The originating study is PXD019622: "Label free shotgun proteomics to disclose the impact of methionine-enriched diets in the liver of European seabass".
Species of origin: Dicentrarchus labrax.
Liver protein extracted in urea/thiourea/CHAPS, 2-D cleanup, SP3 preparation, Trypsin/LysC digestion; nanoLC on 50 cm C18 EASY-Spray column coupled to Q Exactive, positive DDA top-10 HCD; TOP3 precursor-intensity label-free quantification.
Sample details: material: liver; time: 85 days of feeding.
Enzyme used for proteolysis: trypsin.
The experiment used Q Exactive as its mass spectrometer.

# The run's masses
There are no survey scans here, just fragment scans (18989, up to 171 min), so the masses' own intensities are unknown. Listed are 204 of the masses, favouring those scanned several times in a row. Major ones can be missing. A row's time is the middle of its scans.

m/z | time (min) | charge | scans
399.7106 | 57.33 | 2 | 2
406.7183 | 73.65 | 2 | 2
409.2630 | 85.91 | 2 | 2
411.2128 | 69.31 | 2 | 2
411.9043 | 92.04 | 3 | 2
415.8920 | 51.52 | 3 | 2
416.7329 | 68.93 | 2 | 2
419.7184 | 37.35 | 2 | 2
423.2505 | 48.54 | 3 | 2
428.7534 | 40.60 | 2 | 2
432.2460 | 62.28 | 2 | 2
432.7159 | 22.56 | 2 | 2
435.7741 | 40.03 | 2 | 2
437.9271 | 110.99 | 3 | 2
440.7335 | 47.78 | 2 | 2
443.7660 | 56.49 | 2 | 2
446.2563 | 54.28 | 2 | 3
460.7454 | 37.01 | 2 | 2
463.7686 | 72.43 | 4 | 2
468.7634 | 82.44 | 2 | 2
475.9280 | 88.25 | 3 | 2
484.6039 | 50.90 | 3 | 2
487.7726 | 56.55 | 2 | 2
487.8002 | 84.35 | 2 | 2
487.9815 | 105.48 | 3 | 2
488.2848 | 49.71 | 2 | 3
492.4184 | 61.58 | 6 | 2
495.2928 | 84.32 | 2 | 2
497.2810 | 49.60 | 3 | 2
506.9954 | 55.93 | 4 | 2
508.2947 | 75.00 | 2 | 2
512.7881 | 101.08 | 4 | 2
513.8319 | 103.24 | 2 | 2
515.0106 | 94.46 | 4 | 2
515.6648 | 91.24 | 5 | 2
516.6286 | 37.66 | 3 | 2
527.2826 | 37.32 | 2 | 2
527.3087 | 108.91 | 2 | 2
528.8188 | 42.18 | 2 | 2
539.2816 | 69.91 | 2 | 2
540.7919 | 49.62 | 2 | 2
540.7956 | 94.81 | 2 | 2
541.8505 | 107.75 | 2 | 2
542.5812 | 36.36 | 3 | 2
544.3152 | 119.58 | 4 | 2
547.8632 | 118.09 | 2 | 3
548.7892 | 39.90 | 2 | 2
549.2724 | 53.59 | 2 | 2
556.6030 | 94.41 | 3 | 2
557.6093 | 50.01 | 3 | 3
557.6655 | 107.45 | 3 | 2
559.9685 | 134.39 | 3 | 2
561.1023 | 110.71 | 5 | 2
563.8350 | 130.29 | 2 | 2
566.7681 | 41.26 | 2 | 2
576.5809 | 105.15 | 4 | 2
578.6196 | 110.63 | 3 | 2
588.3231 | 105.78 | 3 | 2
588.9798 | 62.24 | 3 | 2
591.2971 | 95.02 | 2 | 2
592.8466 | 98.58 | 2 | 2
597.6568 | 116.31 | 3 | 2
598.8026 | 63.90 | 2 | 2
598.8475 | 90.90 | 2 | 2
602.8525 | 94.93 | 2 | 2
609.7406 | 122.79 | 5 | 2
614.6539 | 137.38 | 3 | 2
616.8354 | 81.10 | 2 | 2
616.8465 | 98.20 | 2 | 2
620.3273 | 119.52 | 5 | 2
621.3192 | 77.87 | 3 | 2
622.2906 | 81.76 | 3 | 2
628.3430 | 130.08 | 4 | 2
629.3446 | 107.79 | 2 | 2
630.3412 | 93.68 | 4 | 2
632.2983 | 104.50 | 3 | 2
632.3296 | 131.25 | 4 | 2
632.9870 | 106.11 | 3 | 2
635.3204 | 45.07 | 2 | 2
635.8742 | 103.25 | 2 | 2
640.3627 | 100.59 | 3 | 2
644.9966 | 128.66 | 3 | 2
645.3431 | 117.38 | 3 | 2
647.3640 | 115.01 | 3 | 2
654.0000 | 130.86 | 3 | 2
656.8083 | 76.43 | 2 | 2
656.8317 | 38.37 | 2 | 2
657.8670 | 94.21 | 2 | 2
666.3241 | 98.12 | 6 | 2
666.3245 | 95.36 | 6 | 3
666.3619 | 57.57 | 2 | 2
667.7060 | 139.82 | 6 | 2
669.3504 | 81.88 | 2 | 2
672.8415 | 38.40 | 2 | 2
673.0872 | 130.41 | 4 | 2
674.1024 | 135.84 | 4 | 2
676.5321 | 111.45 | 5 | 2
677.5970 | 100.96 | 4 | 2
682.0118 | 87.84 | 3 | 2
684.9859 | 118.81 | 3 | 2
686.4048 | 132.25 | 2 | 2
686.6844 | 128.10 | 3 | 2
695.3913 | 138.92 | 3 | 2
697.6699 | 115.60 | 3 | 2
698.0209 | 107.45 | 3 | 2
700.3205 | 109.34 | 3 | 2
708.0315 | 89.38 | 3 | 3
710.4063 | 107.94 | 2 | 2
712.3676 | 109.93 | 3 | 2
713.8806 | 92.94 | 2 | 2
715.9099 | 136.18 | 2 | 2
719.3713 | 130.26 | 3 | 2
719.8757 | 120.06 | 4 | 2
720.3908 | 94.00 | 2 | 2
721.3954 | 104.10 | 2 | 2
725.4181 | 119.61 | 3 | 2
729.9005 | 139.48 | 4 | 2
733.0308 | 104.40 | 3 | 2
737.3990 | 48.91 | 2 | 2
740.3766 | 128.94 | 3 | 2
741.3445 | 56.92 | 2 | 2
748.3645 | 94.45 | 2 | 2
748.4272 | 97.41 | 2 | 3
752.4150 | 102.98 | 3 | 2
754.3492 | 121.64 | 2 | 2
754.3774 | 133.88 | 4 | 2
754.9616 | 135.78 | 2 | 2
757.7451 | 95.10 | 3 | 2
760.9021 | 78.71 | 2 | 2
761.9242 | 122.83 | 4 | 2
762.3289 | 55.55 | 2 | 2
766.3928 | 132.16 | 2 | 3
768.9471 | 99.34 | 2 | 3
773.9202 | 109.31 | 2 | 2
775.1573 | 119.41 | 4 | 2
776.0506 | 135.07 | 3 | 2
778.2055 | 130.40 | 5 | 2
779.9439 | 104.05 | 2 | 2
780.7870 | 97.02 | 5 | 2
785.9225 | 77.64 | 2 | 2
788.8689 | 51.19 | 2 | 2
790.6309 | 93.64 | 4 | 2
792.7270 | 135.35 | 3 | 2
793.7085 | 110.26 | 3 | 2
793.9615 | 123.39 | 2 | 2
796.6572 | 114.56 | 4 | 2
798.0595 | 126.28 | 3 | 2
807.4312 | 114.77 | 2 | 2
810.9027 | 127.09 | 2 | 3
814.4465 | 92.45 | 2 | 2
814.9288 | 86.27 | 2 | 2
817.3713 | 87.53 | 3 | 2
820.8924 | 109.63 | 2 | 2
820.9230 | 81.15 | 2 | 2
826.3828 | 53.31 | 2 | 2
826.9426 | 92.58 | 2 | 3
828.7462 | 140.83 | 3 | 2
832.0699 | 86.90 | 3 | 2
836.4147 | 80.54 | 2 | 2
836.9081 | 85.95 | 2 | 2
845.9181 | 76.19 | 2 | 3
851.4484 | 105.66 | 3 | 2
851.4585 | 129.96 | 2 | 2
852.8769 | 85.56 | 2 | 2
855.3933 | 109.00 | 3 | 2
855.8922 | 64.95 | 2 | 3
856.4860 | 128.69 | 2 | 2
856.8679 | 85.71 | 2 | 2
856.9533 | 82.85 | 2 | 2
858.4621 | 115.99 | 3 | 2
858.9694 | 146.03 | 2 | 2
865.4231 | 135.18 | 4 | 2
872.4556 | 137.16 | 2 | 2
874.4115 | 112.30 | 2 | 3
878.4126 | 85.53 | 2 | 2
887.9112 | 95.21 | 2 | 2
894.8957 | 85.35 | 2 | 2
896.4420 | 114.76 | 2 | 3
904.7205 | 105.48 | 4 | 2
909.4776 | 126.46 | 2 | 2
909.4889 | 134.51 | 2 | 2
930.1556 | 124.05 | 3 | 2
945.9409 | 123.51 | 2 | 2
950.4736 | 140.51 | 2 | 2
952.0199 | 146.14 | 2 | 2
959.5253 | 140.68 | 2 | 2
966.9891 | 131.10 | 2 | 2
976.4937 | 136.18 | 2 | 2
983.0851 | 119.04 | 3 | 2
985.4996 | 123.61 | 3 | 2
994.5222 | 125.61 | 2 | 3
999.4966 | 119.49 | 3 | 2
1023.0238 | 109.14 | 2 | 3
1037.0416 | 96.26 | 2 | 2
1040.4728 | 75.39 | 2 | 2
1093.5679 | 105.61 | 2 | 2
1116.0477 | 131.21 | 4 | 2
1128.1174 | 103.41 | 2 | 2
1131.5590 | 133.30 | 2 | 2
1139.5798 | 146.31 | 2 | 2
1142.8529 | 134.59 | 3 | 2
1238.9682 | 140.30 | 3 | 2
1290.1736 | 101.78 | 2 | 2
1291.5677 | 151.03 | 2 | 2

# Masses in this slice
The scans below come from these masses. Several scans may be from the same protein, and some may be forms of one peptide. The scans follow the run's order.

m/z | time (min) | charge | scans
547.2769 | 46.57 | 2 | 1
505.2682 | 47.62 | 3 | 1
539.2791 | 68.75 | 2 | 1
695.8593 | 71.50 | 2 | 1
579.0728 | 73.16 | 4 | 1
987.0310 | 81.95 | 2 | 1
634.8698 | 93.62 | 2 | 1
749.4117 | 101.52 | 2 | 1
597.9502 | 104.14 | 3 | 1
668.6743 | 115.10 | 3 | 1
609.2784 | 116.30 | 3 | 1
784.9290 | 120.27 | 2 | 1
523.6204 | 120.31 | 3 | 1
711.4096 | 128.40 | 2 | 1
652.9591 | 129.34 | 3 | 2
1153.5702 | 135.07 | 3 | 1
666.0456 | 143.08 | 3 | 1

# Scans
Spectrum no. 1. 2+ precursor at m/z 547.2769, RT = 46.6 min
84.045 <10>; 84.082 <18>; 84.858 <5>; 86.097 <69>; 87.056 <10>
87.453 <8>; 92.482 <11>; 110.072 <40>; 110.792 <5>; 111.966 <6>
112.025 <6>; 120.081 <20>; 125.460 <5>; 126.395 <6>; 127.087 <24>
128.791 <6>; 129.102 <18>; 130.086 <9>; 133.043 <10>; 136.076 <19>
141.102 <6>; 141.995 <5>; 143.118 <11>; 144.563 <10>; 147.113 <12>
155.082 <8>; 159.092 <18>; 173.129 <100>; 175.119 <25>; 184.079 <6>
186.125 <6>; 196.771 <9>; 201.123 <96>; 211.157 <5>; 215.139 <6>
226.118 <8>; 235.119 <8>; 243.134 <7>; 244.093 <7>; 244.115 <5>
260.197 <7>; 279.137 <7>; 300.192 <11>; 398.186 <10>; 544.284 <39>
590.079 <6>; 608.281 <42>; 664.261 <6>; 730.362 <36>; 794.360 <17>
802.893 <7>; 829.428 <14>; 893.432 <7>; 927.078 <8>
Interpreted peaks: y1 +R at 175.12, y5 at 608.28, y6 +W at 794.36, y7 +V at 893.43, b2 +SI at 201.12, b3 +V at 300.19, y5-CH4SO at 544.28, y6-CH4SO at 730.36, y7-CH4SO at 829.43, a2 at 173.13, immonium Q-NH3 at 84.05, immonium L/I at 86.10, immonium W at 159.09
Putative IDs: {"SIVWGM[Oxidation]QTR": "99%"}
From: ATP-citrate synthase (A0A8C4HXR0)

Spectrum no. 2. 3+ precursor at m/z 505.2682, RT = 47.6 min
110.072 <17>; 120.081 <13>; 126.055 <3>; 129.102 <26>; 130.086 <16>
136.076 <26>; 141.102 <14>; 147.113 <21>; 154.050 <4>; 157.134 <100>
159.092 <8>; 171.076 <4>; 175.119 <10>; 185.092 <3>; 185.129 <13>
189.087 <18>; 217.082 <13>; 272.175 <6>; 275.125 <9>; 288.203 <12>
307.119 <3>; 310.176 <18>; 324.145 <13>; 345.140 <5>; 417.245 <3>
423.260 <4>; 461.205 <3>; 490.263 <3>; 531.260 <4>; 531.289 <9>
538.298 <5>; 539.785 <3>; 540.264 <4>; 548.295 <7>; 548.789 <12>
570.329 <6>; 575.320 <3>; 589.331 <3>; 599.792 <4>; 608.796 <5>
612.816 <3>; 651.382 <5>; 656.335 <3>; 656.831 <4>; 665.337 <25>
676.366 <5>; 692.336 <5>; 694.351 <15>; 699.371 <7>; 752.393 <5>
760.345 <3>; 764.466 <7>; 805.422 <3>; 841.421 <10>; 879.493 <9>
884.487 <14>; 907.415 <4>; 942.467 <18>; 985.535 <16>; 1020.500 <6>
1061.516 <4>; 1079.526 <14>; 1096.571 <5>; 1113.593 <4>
Interpreted peaks: y1 +K at 147.11, y2 +Y at 310.18, y3 +L at 423.26, y4 +F at 570.33, y5 +E at 699.37, y7 +GK at 884.49, y8 +T at 985.54, y9 +Q at 1113.59, y11^2 +SE at 665.34, b2 +AI at 185.13, y1-H2O at 129.10, y1-NH3 at 130.09, y9-NH3 at 1096.57, y9-H2O^2 at 548.30, y9-NH3^2 at 548.79, y10-H2O^2 at 612.82, y11-H2O^2 at 656.34, a2 at 157.13, internal SE-CO at 189.09, internal SE at 217.08, internal SEQ at 345.14, immonium F at 120.08, immonium Y at 136.08, y11-H2O^2 isotope at 656.83
Putative IDs: {"AISEQTGKEFLYK": "99%"}
From: ATP-citrate synthase (A0A8C4HXR0)

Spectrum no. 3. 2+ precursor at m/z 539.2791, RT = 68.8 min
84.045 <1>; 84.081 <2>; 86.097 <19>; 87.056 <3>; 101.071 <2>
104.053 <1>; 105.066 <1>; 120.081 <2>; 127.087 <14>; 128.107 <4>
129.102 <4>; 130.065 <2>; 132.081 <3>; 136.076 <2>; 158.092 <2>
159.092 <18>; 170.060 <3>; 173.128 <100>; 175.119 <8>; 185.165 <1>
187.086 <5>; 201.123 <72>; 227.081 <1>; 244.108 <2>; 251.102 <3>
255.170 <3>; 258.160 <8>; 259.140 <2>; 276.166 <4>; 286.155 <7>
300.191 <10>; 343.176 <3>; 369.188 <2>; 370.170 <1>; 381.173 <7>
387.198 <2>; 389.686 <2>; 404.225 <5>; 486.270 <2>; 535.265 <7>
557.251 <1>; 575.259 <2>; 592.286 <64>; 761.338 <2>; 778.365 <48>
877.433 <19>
Against scan 1, this peptide measures about 16.00 Da lighter. Shared peaks include scan 1's b2, b3 and y1. Shifted by that mass: scan 1's y5 to 592.29, y6 to 778.37, y7 to 877.43.
Interpreted peaks: y1 +R at 175.12, y2 +T at 276.17, y3 +Q at 404.23, y4 +M at 535.27, y5 +G at 592.29, y6 +W at 778.37, y6^2 at 389.69, y7 +V at 877.43, b2 +SI at 201.12, b3 +V at 300.19, b4 +W at 486.27, y1-NH3 at 158.09, y2-NH3 at 259.14, y3-NH3 at 387.20, y5-NH3 at 575.26, y6-NH3 at 761.34, y6-NH3^2 at 381.17, a2 at 173.13, internal WG at 244.11, internal VW-CO at 258.16, internal VW at 286.16, internal VWG at 343.18, immonium Q-NH3 at 84.05, immonium L/I at 86.10, immonium Q at 101.07, immonium M at 104.05, immonium W at 159.09
Putative IDs: {"SIVWGMQTR": "99%"}
From: ATP-citrate synthase (A0A8C4HXR0)

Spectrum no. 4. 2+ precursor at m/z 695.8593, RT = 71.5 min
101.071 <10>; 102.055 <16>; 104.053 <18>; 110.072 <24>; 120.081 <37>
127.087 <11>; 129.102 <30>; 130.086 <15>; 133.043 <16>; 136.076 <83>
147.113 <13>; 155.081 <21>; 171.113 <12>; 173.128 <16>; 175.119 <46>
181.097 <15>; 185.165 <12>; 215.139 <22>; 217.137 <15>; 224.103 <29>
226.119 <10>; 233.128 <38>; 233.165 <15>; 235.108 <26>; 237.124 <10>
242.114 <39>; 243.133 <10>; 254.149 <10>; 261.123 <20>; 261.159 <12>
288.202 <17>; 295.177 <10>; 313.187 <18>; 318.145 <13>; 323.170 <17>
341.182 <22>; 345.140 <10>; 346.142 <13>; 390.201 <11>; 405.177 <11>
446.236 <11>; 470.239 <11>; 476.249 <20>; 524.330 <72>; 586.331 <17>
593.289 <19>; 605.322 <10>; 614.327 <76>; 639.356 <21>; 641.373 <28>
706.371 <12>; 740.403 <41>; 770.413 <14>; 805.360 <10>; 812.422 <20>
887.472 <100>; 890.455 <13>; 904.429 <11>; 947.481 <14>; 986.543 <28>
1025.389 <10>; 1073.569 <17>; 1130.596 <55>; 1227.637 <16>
Interpreted peaks: y1 +R at 175.12, y2 +L at 288.20, y4 +HV at 524.33, y5 +D at 639.36, y6 +T at 740.40, y7 +F at 887.47, y8 +V at 986.54, y9 +S at 1073.57, y10 +G at 1130.60, y11 +P at 1227.64, y11^2 at 614.33, b2 +YP at 261.12, b3 +G at 318.15, b4 +S at 405.18, y11-H2O^2 at 605.32, a2 at 233.13, internal PG-CO at 127.09, internal PG at 155.08, internal PGS-H2O at 224.10, internal PGS at 242.11, internal PGSV at 341.18, immonium H at 110.07, immonium F at 120.08, immonium Y at 136.08
Putative IDs: {"YPGSVFTDHVLR": "99%"}
From: ATP-citrate synthase (A0A8C4HXR0)

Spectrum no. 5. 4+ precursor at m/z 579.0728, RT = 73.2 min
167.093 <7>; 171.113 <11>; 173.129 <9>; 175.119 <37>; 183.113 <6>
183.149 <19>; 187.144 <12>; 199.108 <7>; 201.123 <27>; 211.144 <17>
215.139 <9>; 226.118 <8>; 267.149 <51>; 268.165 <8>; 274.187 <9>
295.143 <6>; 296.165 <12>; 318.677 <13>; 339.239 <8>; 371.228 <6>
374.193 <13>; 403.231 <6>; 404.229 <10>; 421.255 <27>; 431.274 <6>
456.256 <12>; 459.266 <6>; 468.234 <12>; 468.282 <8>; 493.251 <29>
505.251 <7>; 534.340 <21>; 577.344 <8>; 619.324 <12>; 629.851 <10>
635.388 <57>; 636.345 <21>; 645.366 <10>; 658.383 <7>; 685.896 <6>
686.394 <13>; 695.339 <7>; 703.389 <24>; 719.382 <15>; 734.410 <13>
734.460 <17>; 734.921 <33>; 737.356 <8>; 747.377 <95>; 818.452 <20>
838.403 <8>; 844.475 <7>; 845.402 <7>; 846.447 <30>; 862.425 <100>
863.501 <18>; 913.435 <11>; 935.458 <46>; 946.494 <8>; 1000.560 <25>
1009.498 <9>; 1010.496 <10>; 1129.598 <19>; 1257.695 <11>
Interpreted peaks: y1 +R at 175.12, y2 +V at 274.19, y3 +F at 421.26, y4 +I at 534.34, y5 +T at 635.39, y6 +V at 734.46, y7 +E at 863.50, y8 +H at 1000.56, y9 +E at 1129.60, y10 +K at 1257.70, y11^2 +L at 685.90, b4 at 456.26, b5 +Y at 619.32, b6 +Q at 747.38, b6^2 at 374.19, b7 +V at 846.45, y3-NH3 at 404.23, a6 at 719.38, a7 at 818.45, internal PLK at 339.24, internal LKE at 371.23, internal PLKE at 468.28
Putative IDs: {"AIRDYQVPLKEHEVTIFVR": "99%"}
From: ATP-citrate synthase (A0A8C4HXR0)

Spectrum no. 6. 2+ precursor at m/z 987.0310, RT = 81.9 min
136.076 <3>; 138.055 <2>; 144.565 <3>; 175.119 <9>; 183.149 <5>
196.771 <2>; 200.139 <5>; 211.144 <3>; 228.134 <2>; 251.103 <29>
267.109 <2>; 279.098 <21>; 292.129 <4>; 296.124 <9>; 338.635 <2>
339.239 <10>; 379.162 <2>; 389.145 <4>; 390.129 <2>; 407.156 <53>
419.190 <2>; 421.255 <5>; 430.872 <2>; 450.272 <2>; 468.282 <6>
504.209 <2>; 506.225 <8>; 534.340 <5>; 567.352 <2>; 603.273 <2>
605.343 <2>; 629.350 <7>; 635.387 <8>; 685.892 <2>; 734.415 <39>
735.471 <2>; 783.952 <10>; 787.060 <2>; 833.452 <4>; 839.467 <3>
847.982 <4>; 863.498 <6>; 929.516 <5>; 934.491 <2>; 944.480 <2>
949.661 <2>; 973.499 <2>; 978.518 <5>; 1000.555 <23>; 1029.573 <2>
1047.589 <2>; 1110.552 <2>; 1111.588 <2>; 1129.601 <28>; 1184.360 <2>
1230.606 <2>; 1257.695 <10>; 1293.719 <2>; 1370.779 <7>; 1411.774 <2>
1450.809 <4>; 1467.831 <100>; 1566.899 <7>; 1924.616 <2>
Against scan 5, the neutral mass is about 340.21 Da lighter. Shared peaks include scan 5's y3, y4, y5, y7, y8, y9, y10 and y11^2. Moved by the same mass: scan 5's b6 to 407.16 (b3 here), b7 to 506.23 (b4 here).
Interpreted peaks: y1 +R at 175.12, y3 +FV at 421.26, y4 +I at 534.34, y5 +T at 635.39, y7 +EV at 863.50, y8 +H at 1000.56, y9 +E at 1129.60, y10 +K at 1257.70, y10^2 at 629.35, y11 +L at 1370.78, y11^2 at 685.89, y12 +P at 1467.83, y12^2 at 734.42, y13 +V at 1566.90, y13^2 at 783.95, y14^2 +Q at 847.98, y15^2 +Y at 929.52, b2 +DY at 279.10, b3 +Q at 407.16, b4 +V at 506.23, b5 +P at 603.27, b8 +LKE at 973.50, b9 +H at 1110.55, y9-H2O at 1111.59, y12-NH3 at 1450.81, y14-NH3^2 at 839.47, b3-H2O at 389.15, b3-NH3 at 390.13, a2 at 251.10, a3 at 379.16, precursor-NH3^2 at 978.52, internal PL-CO at 183.15, internal QV-CO at 200.14, internal PL at 211.14, internal QV at 228.13, internal EH at 267.11, internal YQ at 292.13, internal PLK at 339.24, internal PLKE at 468.28, internal PLKEH at 605.34, immonium Y at 136.08
Putative IDs: {"DYQVPLKEHEVTIFVR": "99%"}
From: ATP-citrate synthase (A0A8C4HXR0)

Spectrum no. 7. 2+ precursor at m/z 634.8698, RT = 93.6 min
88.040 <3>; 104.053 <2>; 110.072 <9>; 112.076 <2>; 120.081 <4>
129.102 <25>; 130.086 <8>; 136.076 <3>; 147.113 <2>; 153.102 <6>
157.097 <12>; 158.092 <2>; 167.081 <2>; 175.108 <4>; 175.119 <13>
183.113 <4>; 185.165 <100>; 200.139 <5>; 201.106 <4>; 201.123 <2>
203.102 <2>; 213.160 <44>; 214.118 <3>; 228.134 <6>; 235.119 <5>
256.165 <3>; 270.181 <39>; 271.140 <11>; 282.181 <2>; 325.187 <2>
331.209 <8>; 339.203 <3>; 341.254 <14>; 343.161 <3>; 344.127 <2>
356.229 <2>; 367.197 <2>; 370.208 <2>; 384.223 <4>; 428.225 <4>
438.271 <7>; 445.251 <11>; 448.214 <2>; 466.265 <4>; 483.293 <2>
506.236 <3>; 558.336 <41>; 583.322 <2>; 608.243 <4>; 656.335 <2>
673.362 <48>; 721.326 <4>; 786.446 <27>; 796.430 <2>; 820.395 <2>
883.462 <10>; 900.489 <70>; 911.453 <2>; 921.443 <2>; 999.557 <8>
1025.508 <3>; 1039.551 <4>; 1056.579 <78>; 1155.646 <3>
Interpreted peaks: y1 +R at 175.12, y3 +GV at 331.21, y4 +N at 445.25, y5 +L at 558.34, y6 +D at 673.36, y7 +L at 786.45, y8 +N at 900.49, y9 +V at 999.56, y10 +G at 1056.58, y11 +V at 1155.65, b2 +LV at 213.16, b3 +G at 270.18, b5 +VN at 483.29, y1-NH3 at 158.09, y4-NH3 at 428.23, y6-NH3 at 656.34, y8-NH3 at 883.46, y10-NH3 at 1039.55, b5-NH3 at 466.27, a2 at 185.17, internal VG-CO at 129.10, internal VG at 157.10, internal NL-CO at 200.14, internal VN at 214.12, internal NL at 228.13, internal VGV at 256.17, internal GVN at 271.14, internal NLD at 343.16, internal VGVN at 370.21, internal GVNL at 384.22, immonium D at 88.04
Putative IDs: {"LVGVNLDLNGVR": "99%"}
From: ATP-citrate synthase (A0A8C4HXR0)

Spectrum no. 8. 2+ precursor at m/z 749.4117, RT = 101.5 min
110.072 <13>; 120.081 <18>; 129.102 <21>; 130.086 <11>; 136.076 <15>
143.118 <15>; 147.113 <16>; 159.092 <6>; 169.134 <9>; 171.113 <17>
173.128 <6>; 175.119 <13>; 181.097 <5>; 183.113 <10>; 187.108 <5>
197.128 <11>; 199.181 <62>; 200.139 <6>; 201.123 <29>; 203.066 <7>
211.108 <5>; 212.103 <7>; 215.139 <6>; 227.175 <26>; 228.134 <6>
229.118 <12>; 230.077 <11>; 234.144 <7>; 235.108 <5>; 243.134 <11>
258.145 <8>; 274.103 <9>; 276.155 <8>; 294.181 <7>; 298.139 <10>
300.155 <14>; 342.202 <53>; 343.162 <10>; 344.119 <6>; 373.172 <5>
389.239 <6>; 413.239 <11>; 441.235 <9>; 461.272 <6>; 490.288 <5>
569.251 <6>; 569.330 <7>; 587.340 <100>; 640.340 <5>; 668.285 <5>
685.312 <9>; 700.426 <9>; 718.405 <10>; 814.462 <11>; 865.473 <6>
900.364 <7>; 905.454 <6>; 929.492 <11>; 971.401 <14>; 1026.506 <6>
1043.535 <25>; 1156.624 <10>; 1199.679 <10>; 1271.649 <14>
Interpreted peaks: y1 +K at 147.11, y2 +E at 276.16, y3 +L at 389.24, y4 +T at 490.29, y5 +P at 587.34, y6 +I at 700.43, y7 +N at 814.46, y8 +D at 929.49, y9 +N at 1043.54, y10 +I at 1156.62, y11 +D at 1271.65, b2 +IL at 227.18, b3 +D at 342.20, b5 +IN at 569.33, y1-H2O at 129.10, y1-NH3 at 130.09, y2-H2O at 258.15, y9-NH3 at 1026.51, a2 at 199.18, internal TL-H2O at 197.13, internal IN-CO at 200.14, internal LD-CO at 201.12, internal TL at 215.14, internal IN at 228.13, internal LD at 229.12, internal ND at 230.08, internal LE at 243.13, internal DIN at 343.16, internal NDN at 344.12, internal PTLE at 441.24
Putative IDs: {"ILDINDNIPTLEK": "99%"}
From: Desmoglein 2 (LOC127373473, A0A8C4NTE9)

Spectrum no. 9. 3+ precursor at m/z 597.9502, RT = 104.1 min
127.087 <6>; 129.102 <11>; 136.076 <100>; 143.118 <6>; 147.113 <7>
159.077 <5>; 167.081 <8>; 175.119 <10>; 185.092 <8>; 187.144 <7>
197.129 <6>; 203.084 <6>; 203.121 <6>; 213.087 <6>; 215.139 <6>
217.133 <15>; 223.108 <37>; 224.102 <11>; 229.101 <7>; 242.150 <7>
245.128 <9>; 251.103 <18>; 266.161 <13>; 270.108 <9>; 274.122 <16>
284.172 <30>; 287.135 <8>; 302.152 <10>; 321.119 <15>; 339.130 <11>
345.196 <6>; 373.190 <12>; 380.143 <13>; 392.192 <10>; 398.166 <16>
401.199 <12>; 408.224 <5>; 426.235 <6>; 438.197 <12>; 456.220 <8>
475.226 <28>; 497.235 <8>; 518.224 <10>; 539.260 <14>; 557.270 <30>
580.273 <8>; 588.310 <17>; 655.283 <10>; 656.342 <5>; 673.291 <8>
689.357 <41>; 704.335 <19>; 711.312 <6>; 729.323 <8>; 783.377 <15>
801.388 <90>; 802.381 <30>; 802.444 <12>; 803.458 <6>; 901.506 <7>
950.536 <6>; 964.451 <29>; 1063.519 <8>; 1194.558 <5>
Interpreted peaks: y1 +K at 147.11, y2 +H at 284.17, y4 +GD at 456.22, y5 +T at 557.27, y6 +F at 704.34, y7 +P at 801.39, y7^2 at 401.20, y8 +Y at 964.45, y9 +V at 1063.52, y10 +M at 1194.56, b3 +DGP at 270.11, b8 at 729.32, y1-H2O at 129.10, y2-H2O at 266.16, y5-H2O at 539.26, y7-H2O at 783.38, y7-H2O^2 at 392.19, b4-H2O at 339.13, b5-H2O at 438.20, b7-H2O at 580.27, b8-H2O at 711.31, internal TG at 159.08, internal PS-H2O at 167.08, internal PS at 185.09, internal AM at 203.08, internal PF-CO at 217.13, internal VAA at 242.15, internal PF at 245.13, internal AAM at 274.12, internal AMV at 302.15, internal VAAM at 373.19, internal PSVAA at 426.24, internal PFTGD at 518.22, internal PFTGDH at 655.28, immonium Y at 136.08
Putative IDs: {"DGPSVAAMVYPFTGDHK": "99%"}
From: a variant or close relative of ATP-citrate synthase (A0A8C4HXR0)

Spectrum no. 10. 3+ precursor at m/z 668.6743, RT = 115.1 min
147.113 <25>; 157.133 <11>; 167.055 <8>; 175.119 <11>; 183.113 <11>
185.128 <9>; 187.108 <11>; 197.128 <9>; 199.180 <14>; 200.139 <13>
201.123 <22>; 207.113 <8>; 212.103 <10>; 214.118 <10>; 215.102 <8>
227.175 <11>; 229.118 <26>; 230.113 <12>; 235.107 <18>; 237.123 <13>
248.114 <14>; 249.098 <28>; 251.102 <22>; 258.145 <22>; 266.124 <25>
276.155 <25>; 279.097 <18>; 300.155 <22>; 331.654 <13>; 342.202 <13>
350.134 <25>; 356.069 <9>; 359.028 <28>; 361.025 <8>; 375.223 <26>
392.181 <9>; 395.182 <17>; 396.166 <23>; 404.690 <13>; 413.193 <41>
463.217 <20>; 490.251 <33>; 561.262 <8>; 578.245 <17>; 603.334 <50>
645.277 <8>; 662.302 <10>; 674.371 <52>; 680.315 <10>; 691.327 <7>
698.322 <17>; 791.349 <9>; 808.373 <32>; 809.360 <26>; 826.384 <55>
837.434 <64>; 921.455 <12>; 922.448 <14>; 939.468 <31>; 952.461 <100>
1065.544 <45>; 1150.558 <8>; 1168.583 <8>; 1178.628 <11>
Interpreted peaks: y1 +K at 147.11, y2 +E at 276.16, y3 +V at 375.22, y4 +D at 490.25, y5 +L at 603.33, y6 +A at 674.37, y7 +Y at 837.43, y8 +D at 952.46, y9 +L at 1065.54, y10 +L at 1178.63, b2 +QH at 266.12, b3 +F at 413.19, b6 +PST at 698.32, b7 +Q at 826.38, b8 +L at 939.47, y2-H2O at 258.15, b2-H2O at 248.11, b2-NH3 at 249.10, b3-H2O at 395.18, b3-NH3 at 396.17, b6-H2O at 680.32, b7-H2O at 808.37, b7-NH3 at 809.36, b7-H2O^2 at 404.69, b8-H2O at 921.46, b8-NH3 at 922.45, b10-NH3 at 1150.56, internal AL-CO at 157.13, internal AL at 185.13, internal DV-CO at 187.11, internal LL-CO at 199.18, internal LD-CO at 201.12, internal YA-CO at 207.11, internal TQ-H2O at 212.10, internal DV at 215.10, internal LL at 227.18, internal LD at 229.12, internal TQ at 230.11, internal YA at 235.11, internal DY-CO at 251.10, internal DY at 279.10, internal ALD at 300.16, internal LLD at 342.20, internal DYA at 350.13, internal LDY at 392.18, internal LDYA at 463.22
Putative IDs: {"QHFPSTQLLDYALDVEK": "99%"}
From: a variant or close relative of ATP-citrate synthase (A0A8C4HXR0)

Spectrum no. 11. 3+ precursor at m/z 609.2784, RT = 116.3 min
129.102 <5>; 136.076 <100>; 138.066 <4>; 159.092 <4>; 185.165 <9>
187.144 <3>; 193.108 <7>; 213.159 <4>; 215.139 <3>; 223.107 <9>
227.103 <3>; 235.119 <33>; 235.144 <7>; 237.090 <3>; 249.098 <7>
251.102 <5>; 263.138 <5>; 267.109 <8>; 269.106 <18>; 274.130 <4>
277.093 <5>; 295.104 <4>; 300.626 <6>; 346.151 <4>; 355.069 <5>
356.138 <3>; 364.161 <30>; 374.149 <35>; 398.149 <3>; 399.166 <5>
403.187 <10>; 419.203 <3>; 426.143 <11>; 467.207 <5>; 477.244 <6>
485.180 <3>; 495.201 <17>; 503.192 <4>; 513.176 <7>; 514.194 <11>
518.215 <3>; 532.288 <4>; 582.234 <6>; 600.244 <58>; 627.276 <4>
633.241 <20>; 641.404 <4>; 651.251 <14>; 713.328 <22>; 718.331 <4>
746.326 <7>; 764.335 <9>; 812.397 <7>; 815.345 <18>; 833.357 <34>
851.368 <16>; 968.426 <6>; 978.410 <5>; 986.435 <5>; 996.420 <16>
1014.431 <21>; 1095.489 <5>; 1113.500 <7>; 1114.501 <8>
Interpreted peaks: y2 +MS at 237.09, y3 +H at 374.15, y4 +E at 503.19, y5 +P at 600.24, y5^2 at 300.63, y6 +L at 713.33, y7 +V at 812.40, b2 +HP at 235.12, b5 +WDD at 651.25, b6 +I at 764.34, b7 +S at 851.37, b8 +Y at 1014.43, b9 +V at 1113.50, y3-H2O at 356.14, y4-H2O at 485.18, y5-H2O at 582.23, b3-H2O at 403.19, b4-H2O at 518.22, b5-H2O at 633.24, b6-H2O at 746.33, b7-H2O at 833.36, b8-H2O at 996.42, b9-H2O at 1095.49, a8 at 986.44, internal VL-CO at 185.17, internal VL at 213.16, internal SY-CO at 223.11, internal PE at 227.10, internal YV-CO at 235.14, internal EH-H2O at 249.10, internal SY at 251.10, internal YV at 263.14, internal EH at 267.11, internal HM at 269.11, internal PEH-H2O at 346.15, internal PEH at 364.16, internal EHM at 398.15, internal PWD at 399.17, internal LPEH at 477.24, internal PEHM at 495.20, internal PWDD at 514.19, internal PWDDI at 627.28, immonium Y at 136.08, immonium W at 159.09, b9 isotope at 1114.50
Putative IDs: {"HPWDDISYVLPEHMS": "99%"}
From: ATP-citrate synthase (A0A8C4HXR0)

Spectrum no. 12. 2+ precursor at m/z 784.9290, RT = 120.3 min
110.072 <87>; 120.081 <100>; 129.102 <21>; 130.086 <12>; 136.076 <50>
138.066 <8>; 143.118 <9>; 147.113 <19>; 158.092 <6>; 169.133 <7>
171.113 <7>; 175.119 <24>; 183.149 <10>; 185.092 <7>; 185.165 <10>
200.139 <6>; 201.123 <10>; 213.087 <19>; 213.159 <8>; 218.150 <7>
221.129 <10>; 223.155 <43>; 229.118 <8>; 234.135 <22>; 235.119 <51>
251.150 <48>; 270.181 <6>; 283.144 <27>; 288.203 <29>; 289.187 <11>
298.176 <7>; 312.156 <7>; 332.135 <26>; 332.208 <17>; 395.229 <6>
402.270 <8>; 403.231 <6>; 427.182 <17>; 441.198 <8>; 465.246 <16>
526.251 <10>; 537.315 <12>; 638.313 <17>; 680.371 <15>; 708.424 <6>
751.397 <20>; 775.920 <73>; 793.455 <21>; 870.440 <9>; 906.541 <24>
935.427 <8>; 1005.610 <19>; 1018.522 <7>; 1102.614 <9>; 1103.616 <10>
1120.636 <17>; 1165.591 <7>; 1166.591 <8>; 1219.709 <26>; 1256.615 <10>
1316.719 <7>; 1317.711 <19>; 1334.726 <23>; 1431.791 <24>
Interpreted peaks: y1 +R at 175.12, y2 +L at 288.20, y6 at 680.37, y7 +I at 793.46, y8 +L at 906.54, y9 +V at 1005.61, y10 +D at 1120.64, y11 +V at 1219.71, y12 +D at 1334.73, y13 +P at 1431.79, b2 +HP at 235.12, y1-NH3 at 158.09, y10-NH3 at 1103.62, y12-H2O at 1316.72, y12-NH3 at 1317.71, b3-H2O at 332.14, precursor-H2O^2 at 775.92, internal PD-CO at 185.09, internal VL-CO at 185.17, internal IS at 201.12, internal PD at 213.09, internal VL at 213.16, internal PDV at 312.16, internal PDVD at 427.18, internal PDVDV at 526.25, immonium H at 110.07, immonium F at 120.08
Putative IDs: {"HPDVDVLISFASLR": "99%"}
From: ATP-citrate synthase (A0A8C4HXR0)
Likely co-fragmented peptide: HLVDPIDDLFIAAK [z=2] - y1 at 147.11, y2 at 218.15, b2 at 251.15, y3 at 289.19, y4 at 402.27, b4 at 465.25, b9 at 1018.52, y10 at 1102.61, b10 at 1165.59

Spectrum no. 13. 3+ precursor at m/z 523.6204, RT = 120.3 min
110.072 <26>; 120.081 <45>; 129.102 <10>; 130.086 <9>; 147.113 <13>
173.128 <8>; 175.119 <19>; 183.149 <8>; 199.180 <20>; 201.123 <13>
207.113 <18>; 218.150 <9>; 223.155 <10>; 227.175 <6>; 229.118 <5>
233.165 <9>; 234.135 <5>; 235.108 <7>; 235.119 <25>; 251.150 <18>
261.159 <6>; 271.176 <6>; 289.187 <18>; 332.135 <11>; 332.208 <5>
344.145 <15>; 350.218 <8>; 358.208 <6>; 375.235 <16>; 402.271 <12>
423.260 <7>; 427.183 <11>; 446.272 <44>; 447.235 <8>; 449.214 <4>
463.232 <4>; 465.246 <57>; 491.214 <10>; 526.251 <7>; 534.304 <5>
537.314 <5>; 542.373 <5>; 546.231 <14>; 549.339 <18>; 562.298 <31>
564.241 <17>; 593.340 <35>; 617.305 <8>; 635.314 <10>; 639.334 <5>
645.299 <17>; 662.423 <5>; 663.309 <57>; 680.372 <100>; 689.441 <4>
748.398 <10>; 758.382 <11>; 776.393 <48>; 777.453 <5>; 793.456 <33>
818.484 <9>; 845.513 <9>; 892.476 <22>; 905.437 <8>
Same neutral mass as scan 12, in a different charge state and at about the same time. Shared peaks include that scan's b2, y1, y6 and y7.
Interpreted peaks: y1 +R at 175.12, y3 +SL at 375.24, y4 +A at 446.27, y5 +F at 593.34, y6 +S at 680.37, y7 +I at 793.46, b2 +HP at 235.12, b4 +DV at 449.21, b5 +D at 564.24, b6 +V at 663.31, b7 +L at 776.39, b10^2 +ISF at 562.30, y2-NH3 at 271.18, y3-NH3 at 358.21, b3-H2O at 332.14, b5-H2O at 546.23, b6-H2O at 645.30, b7-H2O at 758.38, a6 at 635.31, a7 at 748.40, internal IS-CO at 173.13, internal LI-CO at 199.18, internal IS at 201.12, internal SF-CO at 207.11, internal LI at 227.18, internal SF at 235.11, internal PDVD at 427.18, internal PDVDV at 526.25, internal PDVDVL at 639.33, immonium H at 110.07, immonium F at 120.08
Putative IDs: {"HPDVDVLISFASLR": "99%"}
From: ATP-citrate synthase (A0A8C4HXR0)

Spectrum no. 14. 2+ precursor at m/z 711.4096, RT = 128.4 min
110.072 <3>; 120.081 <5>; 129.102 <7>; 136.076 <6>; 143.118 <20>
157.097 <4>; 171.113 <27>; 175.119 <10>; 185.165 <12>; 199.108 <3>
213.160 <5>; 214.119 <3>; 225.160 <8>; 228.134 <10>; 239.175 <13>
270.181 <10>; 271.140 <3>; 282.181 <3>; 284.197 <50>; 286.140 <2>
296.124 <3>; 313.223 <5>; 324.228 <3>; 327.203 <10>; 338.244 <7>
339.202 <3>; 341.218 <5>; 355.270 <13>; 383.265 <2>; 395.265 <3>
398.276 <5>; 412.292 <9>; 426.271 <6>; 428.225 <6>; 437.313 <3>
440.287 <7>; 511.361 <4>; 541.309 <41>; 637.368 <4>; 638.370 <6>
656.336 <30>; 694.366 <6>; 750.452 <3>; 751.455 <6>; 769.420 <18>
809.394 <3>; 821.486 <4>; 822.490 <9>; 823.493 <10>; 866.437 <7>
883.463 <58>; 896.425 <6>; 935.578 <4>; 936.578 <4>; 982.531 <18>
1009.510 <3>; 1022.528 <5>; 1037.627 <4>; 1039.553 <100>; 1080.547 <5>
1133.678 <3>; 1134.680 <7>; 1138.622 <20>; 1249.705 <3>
Interpreted peaks: y1 +R at 175.12, y4 +N[Ammonia-loss]GV at 428.23, y5 +L at 541.31, y6 +D at 656.34, y7 +L at 769.42, y8 +N at 883.46, y9 +V at 982.53, y10 +G at 1039.55, y11 +V at 1138.62, b2 +LG at 171.11, b3 +L at 284.20, b4 +V at 383.27, b5 +G at 440.29, y8-NH3 at 866.44, y10-NH3 at 1022.53, a2 at 143.12, a4 at 355.27, a5 at 412.29, internal VG-CO at 129.10, internal VG at 157.10, internal LV-CO at 185.17, internal LV at 213.16, internal VN at 214.12, internal NL at 228.13, internal GLV at 270.18, internal GVN at 271.14, internal VNL at 327.20
Putative IDs: {"LGLVGVNLDLN[Ammonia-loss]GVR": "70%"}
From: ATP-citrate synthase (A0A8C4HXR0), if the peptide is right

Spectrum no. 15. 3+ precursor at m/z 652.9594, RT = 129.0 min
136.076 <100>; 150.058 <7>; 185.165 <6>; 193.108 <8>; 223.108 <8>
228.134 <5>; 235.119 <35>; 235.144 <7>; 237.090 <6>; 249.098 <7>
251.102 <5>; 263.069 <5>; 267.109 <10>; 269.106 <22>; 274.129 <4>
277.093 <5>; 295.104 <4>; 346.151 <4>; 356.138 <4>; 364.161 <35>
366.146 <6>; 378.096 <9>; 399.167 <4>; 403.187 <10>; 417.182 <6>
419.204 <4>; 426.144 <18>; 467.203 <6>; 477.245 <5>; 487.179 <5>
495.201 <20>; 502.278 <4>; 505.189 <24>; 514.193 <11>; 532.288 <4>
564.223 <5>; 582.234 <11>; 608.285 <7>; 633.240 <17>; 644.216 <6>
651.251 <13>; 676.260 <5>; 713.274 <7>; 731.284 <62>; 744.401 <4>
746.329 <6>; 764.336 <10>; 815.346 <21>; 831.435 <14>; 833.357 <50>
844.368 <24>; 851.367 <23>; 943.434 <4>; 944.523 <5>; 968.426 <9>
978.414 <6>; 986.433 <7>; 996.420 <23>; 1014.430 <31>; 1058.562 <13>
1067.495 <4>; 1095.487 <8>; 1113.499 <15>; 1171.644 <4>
Against scan 11, this peptide measures about 131.04 Da heavier. Recurring here: scan 11's b2, b5, b6, b7, b8 and b9. Moved by the same mass, divided by the ion's charge: that scan's y3 to 505.19 (y4 here), y5 to 731.28 (y6 here), y5^2 to 366.15 (y6^2 here), y6 to 844.37 (y7 here), y7 to 943.43 (y8 here).
Interpreted peaks: y1 +M at 150.06, y2 +S at 237.09, y4 +HM at 505.19, y6 +PE at 731.28, y6^2 at 366.15, y7 +L at 844.37, y8 +V at 943.43, b2 +HP at 235.12, b5 +WDD at 651.25, b6 +I at 764.34, b7 +S at 851.37, b8 +Y at 1014.43, b9 +V at 1113.50, y4-H2O at 487.18, y6-H2O at 713.27, b3-H2O at 403.19, b5-H2O at 633.24, b6-H2O at 746.33, b7-H2O at 833.36, b7-H2O^2 at 417.18, b8-H2O at 996.42, b9-H2O at 1095.49, a8 at 986.43, internal SY-CO at 223.11, internal EH-H2O at 249.10, internal SY at 251.10, internal EH at 267.11, internal HM at 269.11, internal PEH-H2O at 346.15, internal HMS at 356.14, internal PEH at 364.16, internal PWD at 399.17, internal LPEH at 477.25, internal PEHM at 495.20, internal PWDD at 514.19, internal PEHMS at 582.23, immonium Y at 136.08
Putative IDs: {"HPWDDISYVLPEHMSM": "99%"}
From: ATP-citrate synthase (A0A8C4HXR0)

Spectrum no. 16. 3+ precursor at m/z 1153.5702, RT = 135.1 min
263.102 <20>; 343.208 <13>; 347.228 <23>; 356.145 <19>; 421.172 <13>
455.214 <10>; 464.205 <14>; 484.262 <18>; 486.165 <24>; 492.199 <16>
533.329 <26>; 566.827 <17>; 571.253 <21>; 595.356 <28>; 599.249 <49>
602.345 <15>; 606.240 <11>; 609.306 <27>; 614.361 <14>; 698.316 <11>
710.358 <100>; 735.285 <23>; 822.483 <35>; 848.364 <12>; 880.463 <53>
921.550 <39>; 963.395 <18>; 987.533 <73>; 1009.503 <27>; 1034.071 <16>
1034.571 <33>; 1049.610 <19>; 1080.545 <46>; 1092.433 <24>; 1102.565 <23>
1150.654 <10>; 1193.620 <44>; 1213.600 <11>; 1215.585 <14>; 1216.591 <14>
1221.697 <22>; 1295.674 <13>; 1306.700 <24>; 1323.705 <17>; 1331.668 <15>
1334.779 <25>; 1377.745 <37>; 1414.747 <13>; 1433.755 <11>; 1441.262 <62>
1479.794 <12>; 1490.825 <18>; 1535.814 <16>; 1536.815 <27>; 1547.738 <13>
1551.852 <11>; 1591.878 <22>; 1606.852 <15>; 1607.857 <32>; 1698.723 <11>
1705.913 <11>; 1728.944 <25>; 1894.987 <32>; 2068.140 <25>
Interpreted peaks: y4 at 484.26, y6 +PE at 710.36, y8 +GI at 880.46, y9 +E at 1009.50, y10 +A at 1080.55, y11 +I at 1193.62, y12 +I at 1306.70, y13 +A at 1377.75, y14 +I at 1490.83, y15 +T at 1591.88, y16 +H at 1728.94, y19^2 +PQI at 1034.07, y23^2 at 1295.67, b4 at 421.17, b22-H2O^2 at 1216.59, y19^2 isotope at 1034.57
Putative IDs: {"SAFDSTMETMQYPQIHTIAIIAEGIPEAHTR": "90%"}
From: ATP-citrate synthase (A0A8C4HXR0)

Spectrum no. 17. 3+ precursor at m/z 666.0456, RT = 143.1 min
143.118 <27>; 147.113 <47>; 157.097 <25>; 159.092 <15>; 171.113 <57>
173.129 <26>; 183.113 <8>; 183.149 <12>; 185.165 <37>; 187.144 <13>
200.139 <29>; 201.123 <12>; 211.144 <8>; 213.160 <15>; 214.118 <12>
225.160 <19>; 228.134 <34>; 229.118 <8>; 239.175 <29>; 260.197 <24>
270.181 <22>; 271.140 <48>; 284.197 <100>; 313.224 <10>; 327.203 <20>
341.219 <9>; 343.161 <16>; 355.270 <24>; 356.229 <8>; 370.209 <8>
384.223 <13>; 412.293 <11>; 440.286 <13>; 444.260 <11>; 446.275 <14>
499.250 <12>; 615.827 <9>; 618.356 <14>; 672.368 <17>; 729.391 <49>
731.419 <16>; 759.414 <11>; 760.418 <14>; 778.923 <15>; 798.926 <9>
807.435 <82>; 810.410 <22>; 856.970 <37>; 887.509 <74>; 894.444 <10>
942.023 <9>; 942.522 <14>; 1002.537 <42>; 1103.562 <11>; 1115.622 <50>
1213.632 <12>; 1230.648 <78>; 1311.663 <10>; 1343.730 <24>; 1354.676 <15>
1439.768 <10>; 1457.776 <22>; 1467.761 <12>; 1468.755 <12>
Interpreted peaks: y1 +K at 147.11, y2 +L at 260.20, y3 +W at 446.28, y5 +RE at 731.42, y7 +GV at 887.51, y7^2 at 444.26, y8 +N[Deamidated] at 1002.54, y9 +L at 1115.62, y10 +D at 1230.65, y10^2 at 615.83, y11 +L at 1343.73, y11^2 at 672.37, y12 +N at 1457.78, y12^2 at 729.39, y13^2 +V at 778.92, y14^2 +G at 807.44, y15^2 +V at 856.97, y17^2 +GL at 942.02, b2 +LG at 171.11, b3 +L at 284.20, b5 +VG at 440.29, y12-H2O at 1439.77, y14-NH3^2 at 798.93, a2 at 143.12, a5 at 412.29, internal VG at 157.10, internal LV-CO at 185.17, internal NL-CO at 200.14, internal LD-CO at 201.12, internal LV at 213.16, internal VN at 214.12, internal NL at 228.13, internal LD at 229.12, internal GLV at 270.18, internal GVN at 271.14, internal VNL at 327.20, internal NLD at 343.16, internal VGVN at 370.21, internal GVNL at 384.22, immonium W at 159.09, y17^2 isotope at 942.52
Putative IDs: {"LGLVGVNLDLN[Deamidated]GVREWLK": "99%"}
From: ATP-citrate synthase (A0A8C4HXR0)

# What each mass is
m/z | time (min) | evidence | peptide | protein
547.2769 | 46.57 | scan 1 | SIVWGM[Oxidation]QTR | ATP-citrate synthase (A0A8C4HXR0)
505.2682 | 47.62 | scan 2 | AISEQTGKEFLYK | ATP-citrate synthase (A0A8C4HXR0)
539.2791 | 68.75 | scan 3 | SIVWGMQTR | ATP-citrate synthase (A0A8C4HXR0)
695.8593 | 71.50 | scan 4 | YPGSVFTDHVLR | ATP-citrate synthase (A0A8C4HXR0)
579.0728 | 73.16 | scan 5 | AIRDYQVPLKEHEVTIFVR | ATP-citrate synthase (A0A8C4HXR0)
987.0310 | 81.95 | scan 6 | DYQVPLKEHEVTIFVR | ATP-citrate synthase (A0A8C4HXR0)
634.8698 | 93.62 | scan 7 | LVGVNLDLNGVR | ATP-citrate synthase (A0A8C4HXR0)
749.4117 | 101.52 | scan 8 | ILDINDNIPTLEK | Desmoglein 2 (A0A8C4NTE9)
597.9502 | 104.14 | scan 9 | DGPSVAAMVYPFTGDHK | a variant or close relative of ATP-citrate synthase (A0A8C4HXR0)
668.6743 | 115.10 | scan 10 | QHFPSTQLLDYALDVEK | a variant or close relative of ATP-citrate synthase (A0A8C4HXR0)
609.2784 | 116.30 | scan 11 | HPWDDISYVLPEHMS | ATP-citrate synthase (A0A8C4HXR0)
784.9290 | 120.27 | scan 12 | HPDVDVLISFASLR | ATP-citrate synthase (A0A8C4HXR0)
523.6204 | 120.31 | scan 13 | HPDVDVLISFASLR | ATP-citrate synthase (A0A8C4HXR0)
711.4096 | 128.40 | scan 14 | LGLVGVNLDLN[Ammonia-loss]GVR (uncertain) | ATP-citrate synthase (A0A8C4HXR0), if the peptide is right
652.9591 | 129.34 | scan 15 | HPWDDISYVLPEHMSM | ATP-citrate synthase (A0A8C4HXR0)
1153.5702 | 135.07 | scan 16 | SAFDSTMETMQYPQIHTIAIIAEGIPEAHTR | ATP-citrate synthase (A0A8C4HXR0)
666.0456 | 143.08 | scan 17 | LGLVGVNLDLN[Deamidated]GVREWLK | ATP-citrate synthase (A0A8C4HXR0)

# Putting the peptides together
- Scans 1, 2, 3, 4, 5, 6, 7, 9, 10, 11, 12, 13, 15, 16 and 17: 13 peptides of ATP-citrate synthase (A0A8C4HXR0) or of its close relatives. Scan 14 may belong here too.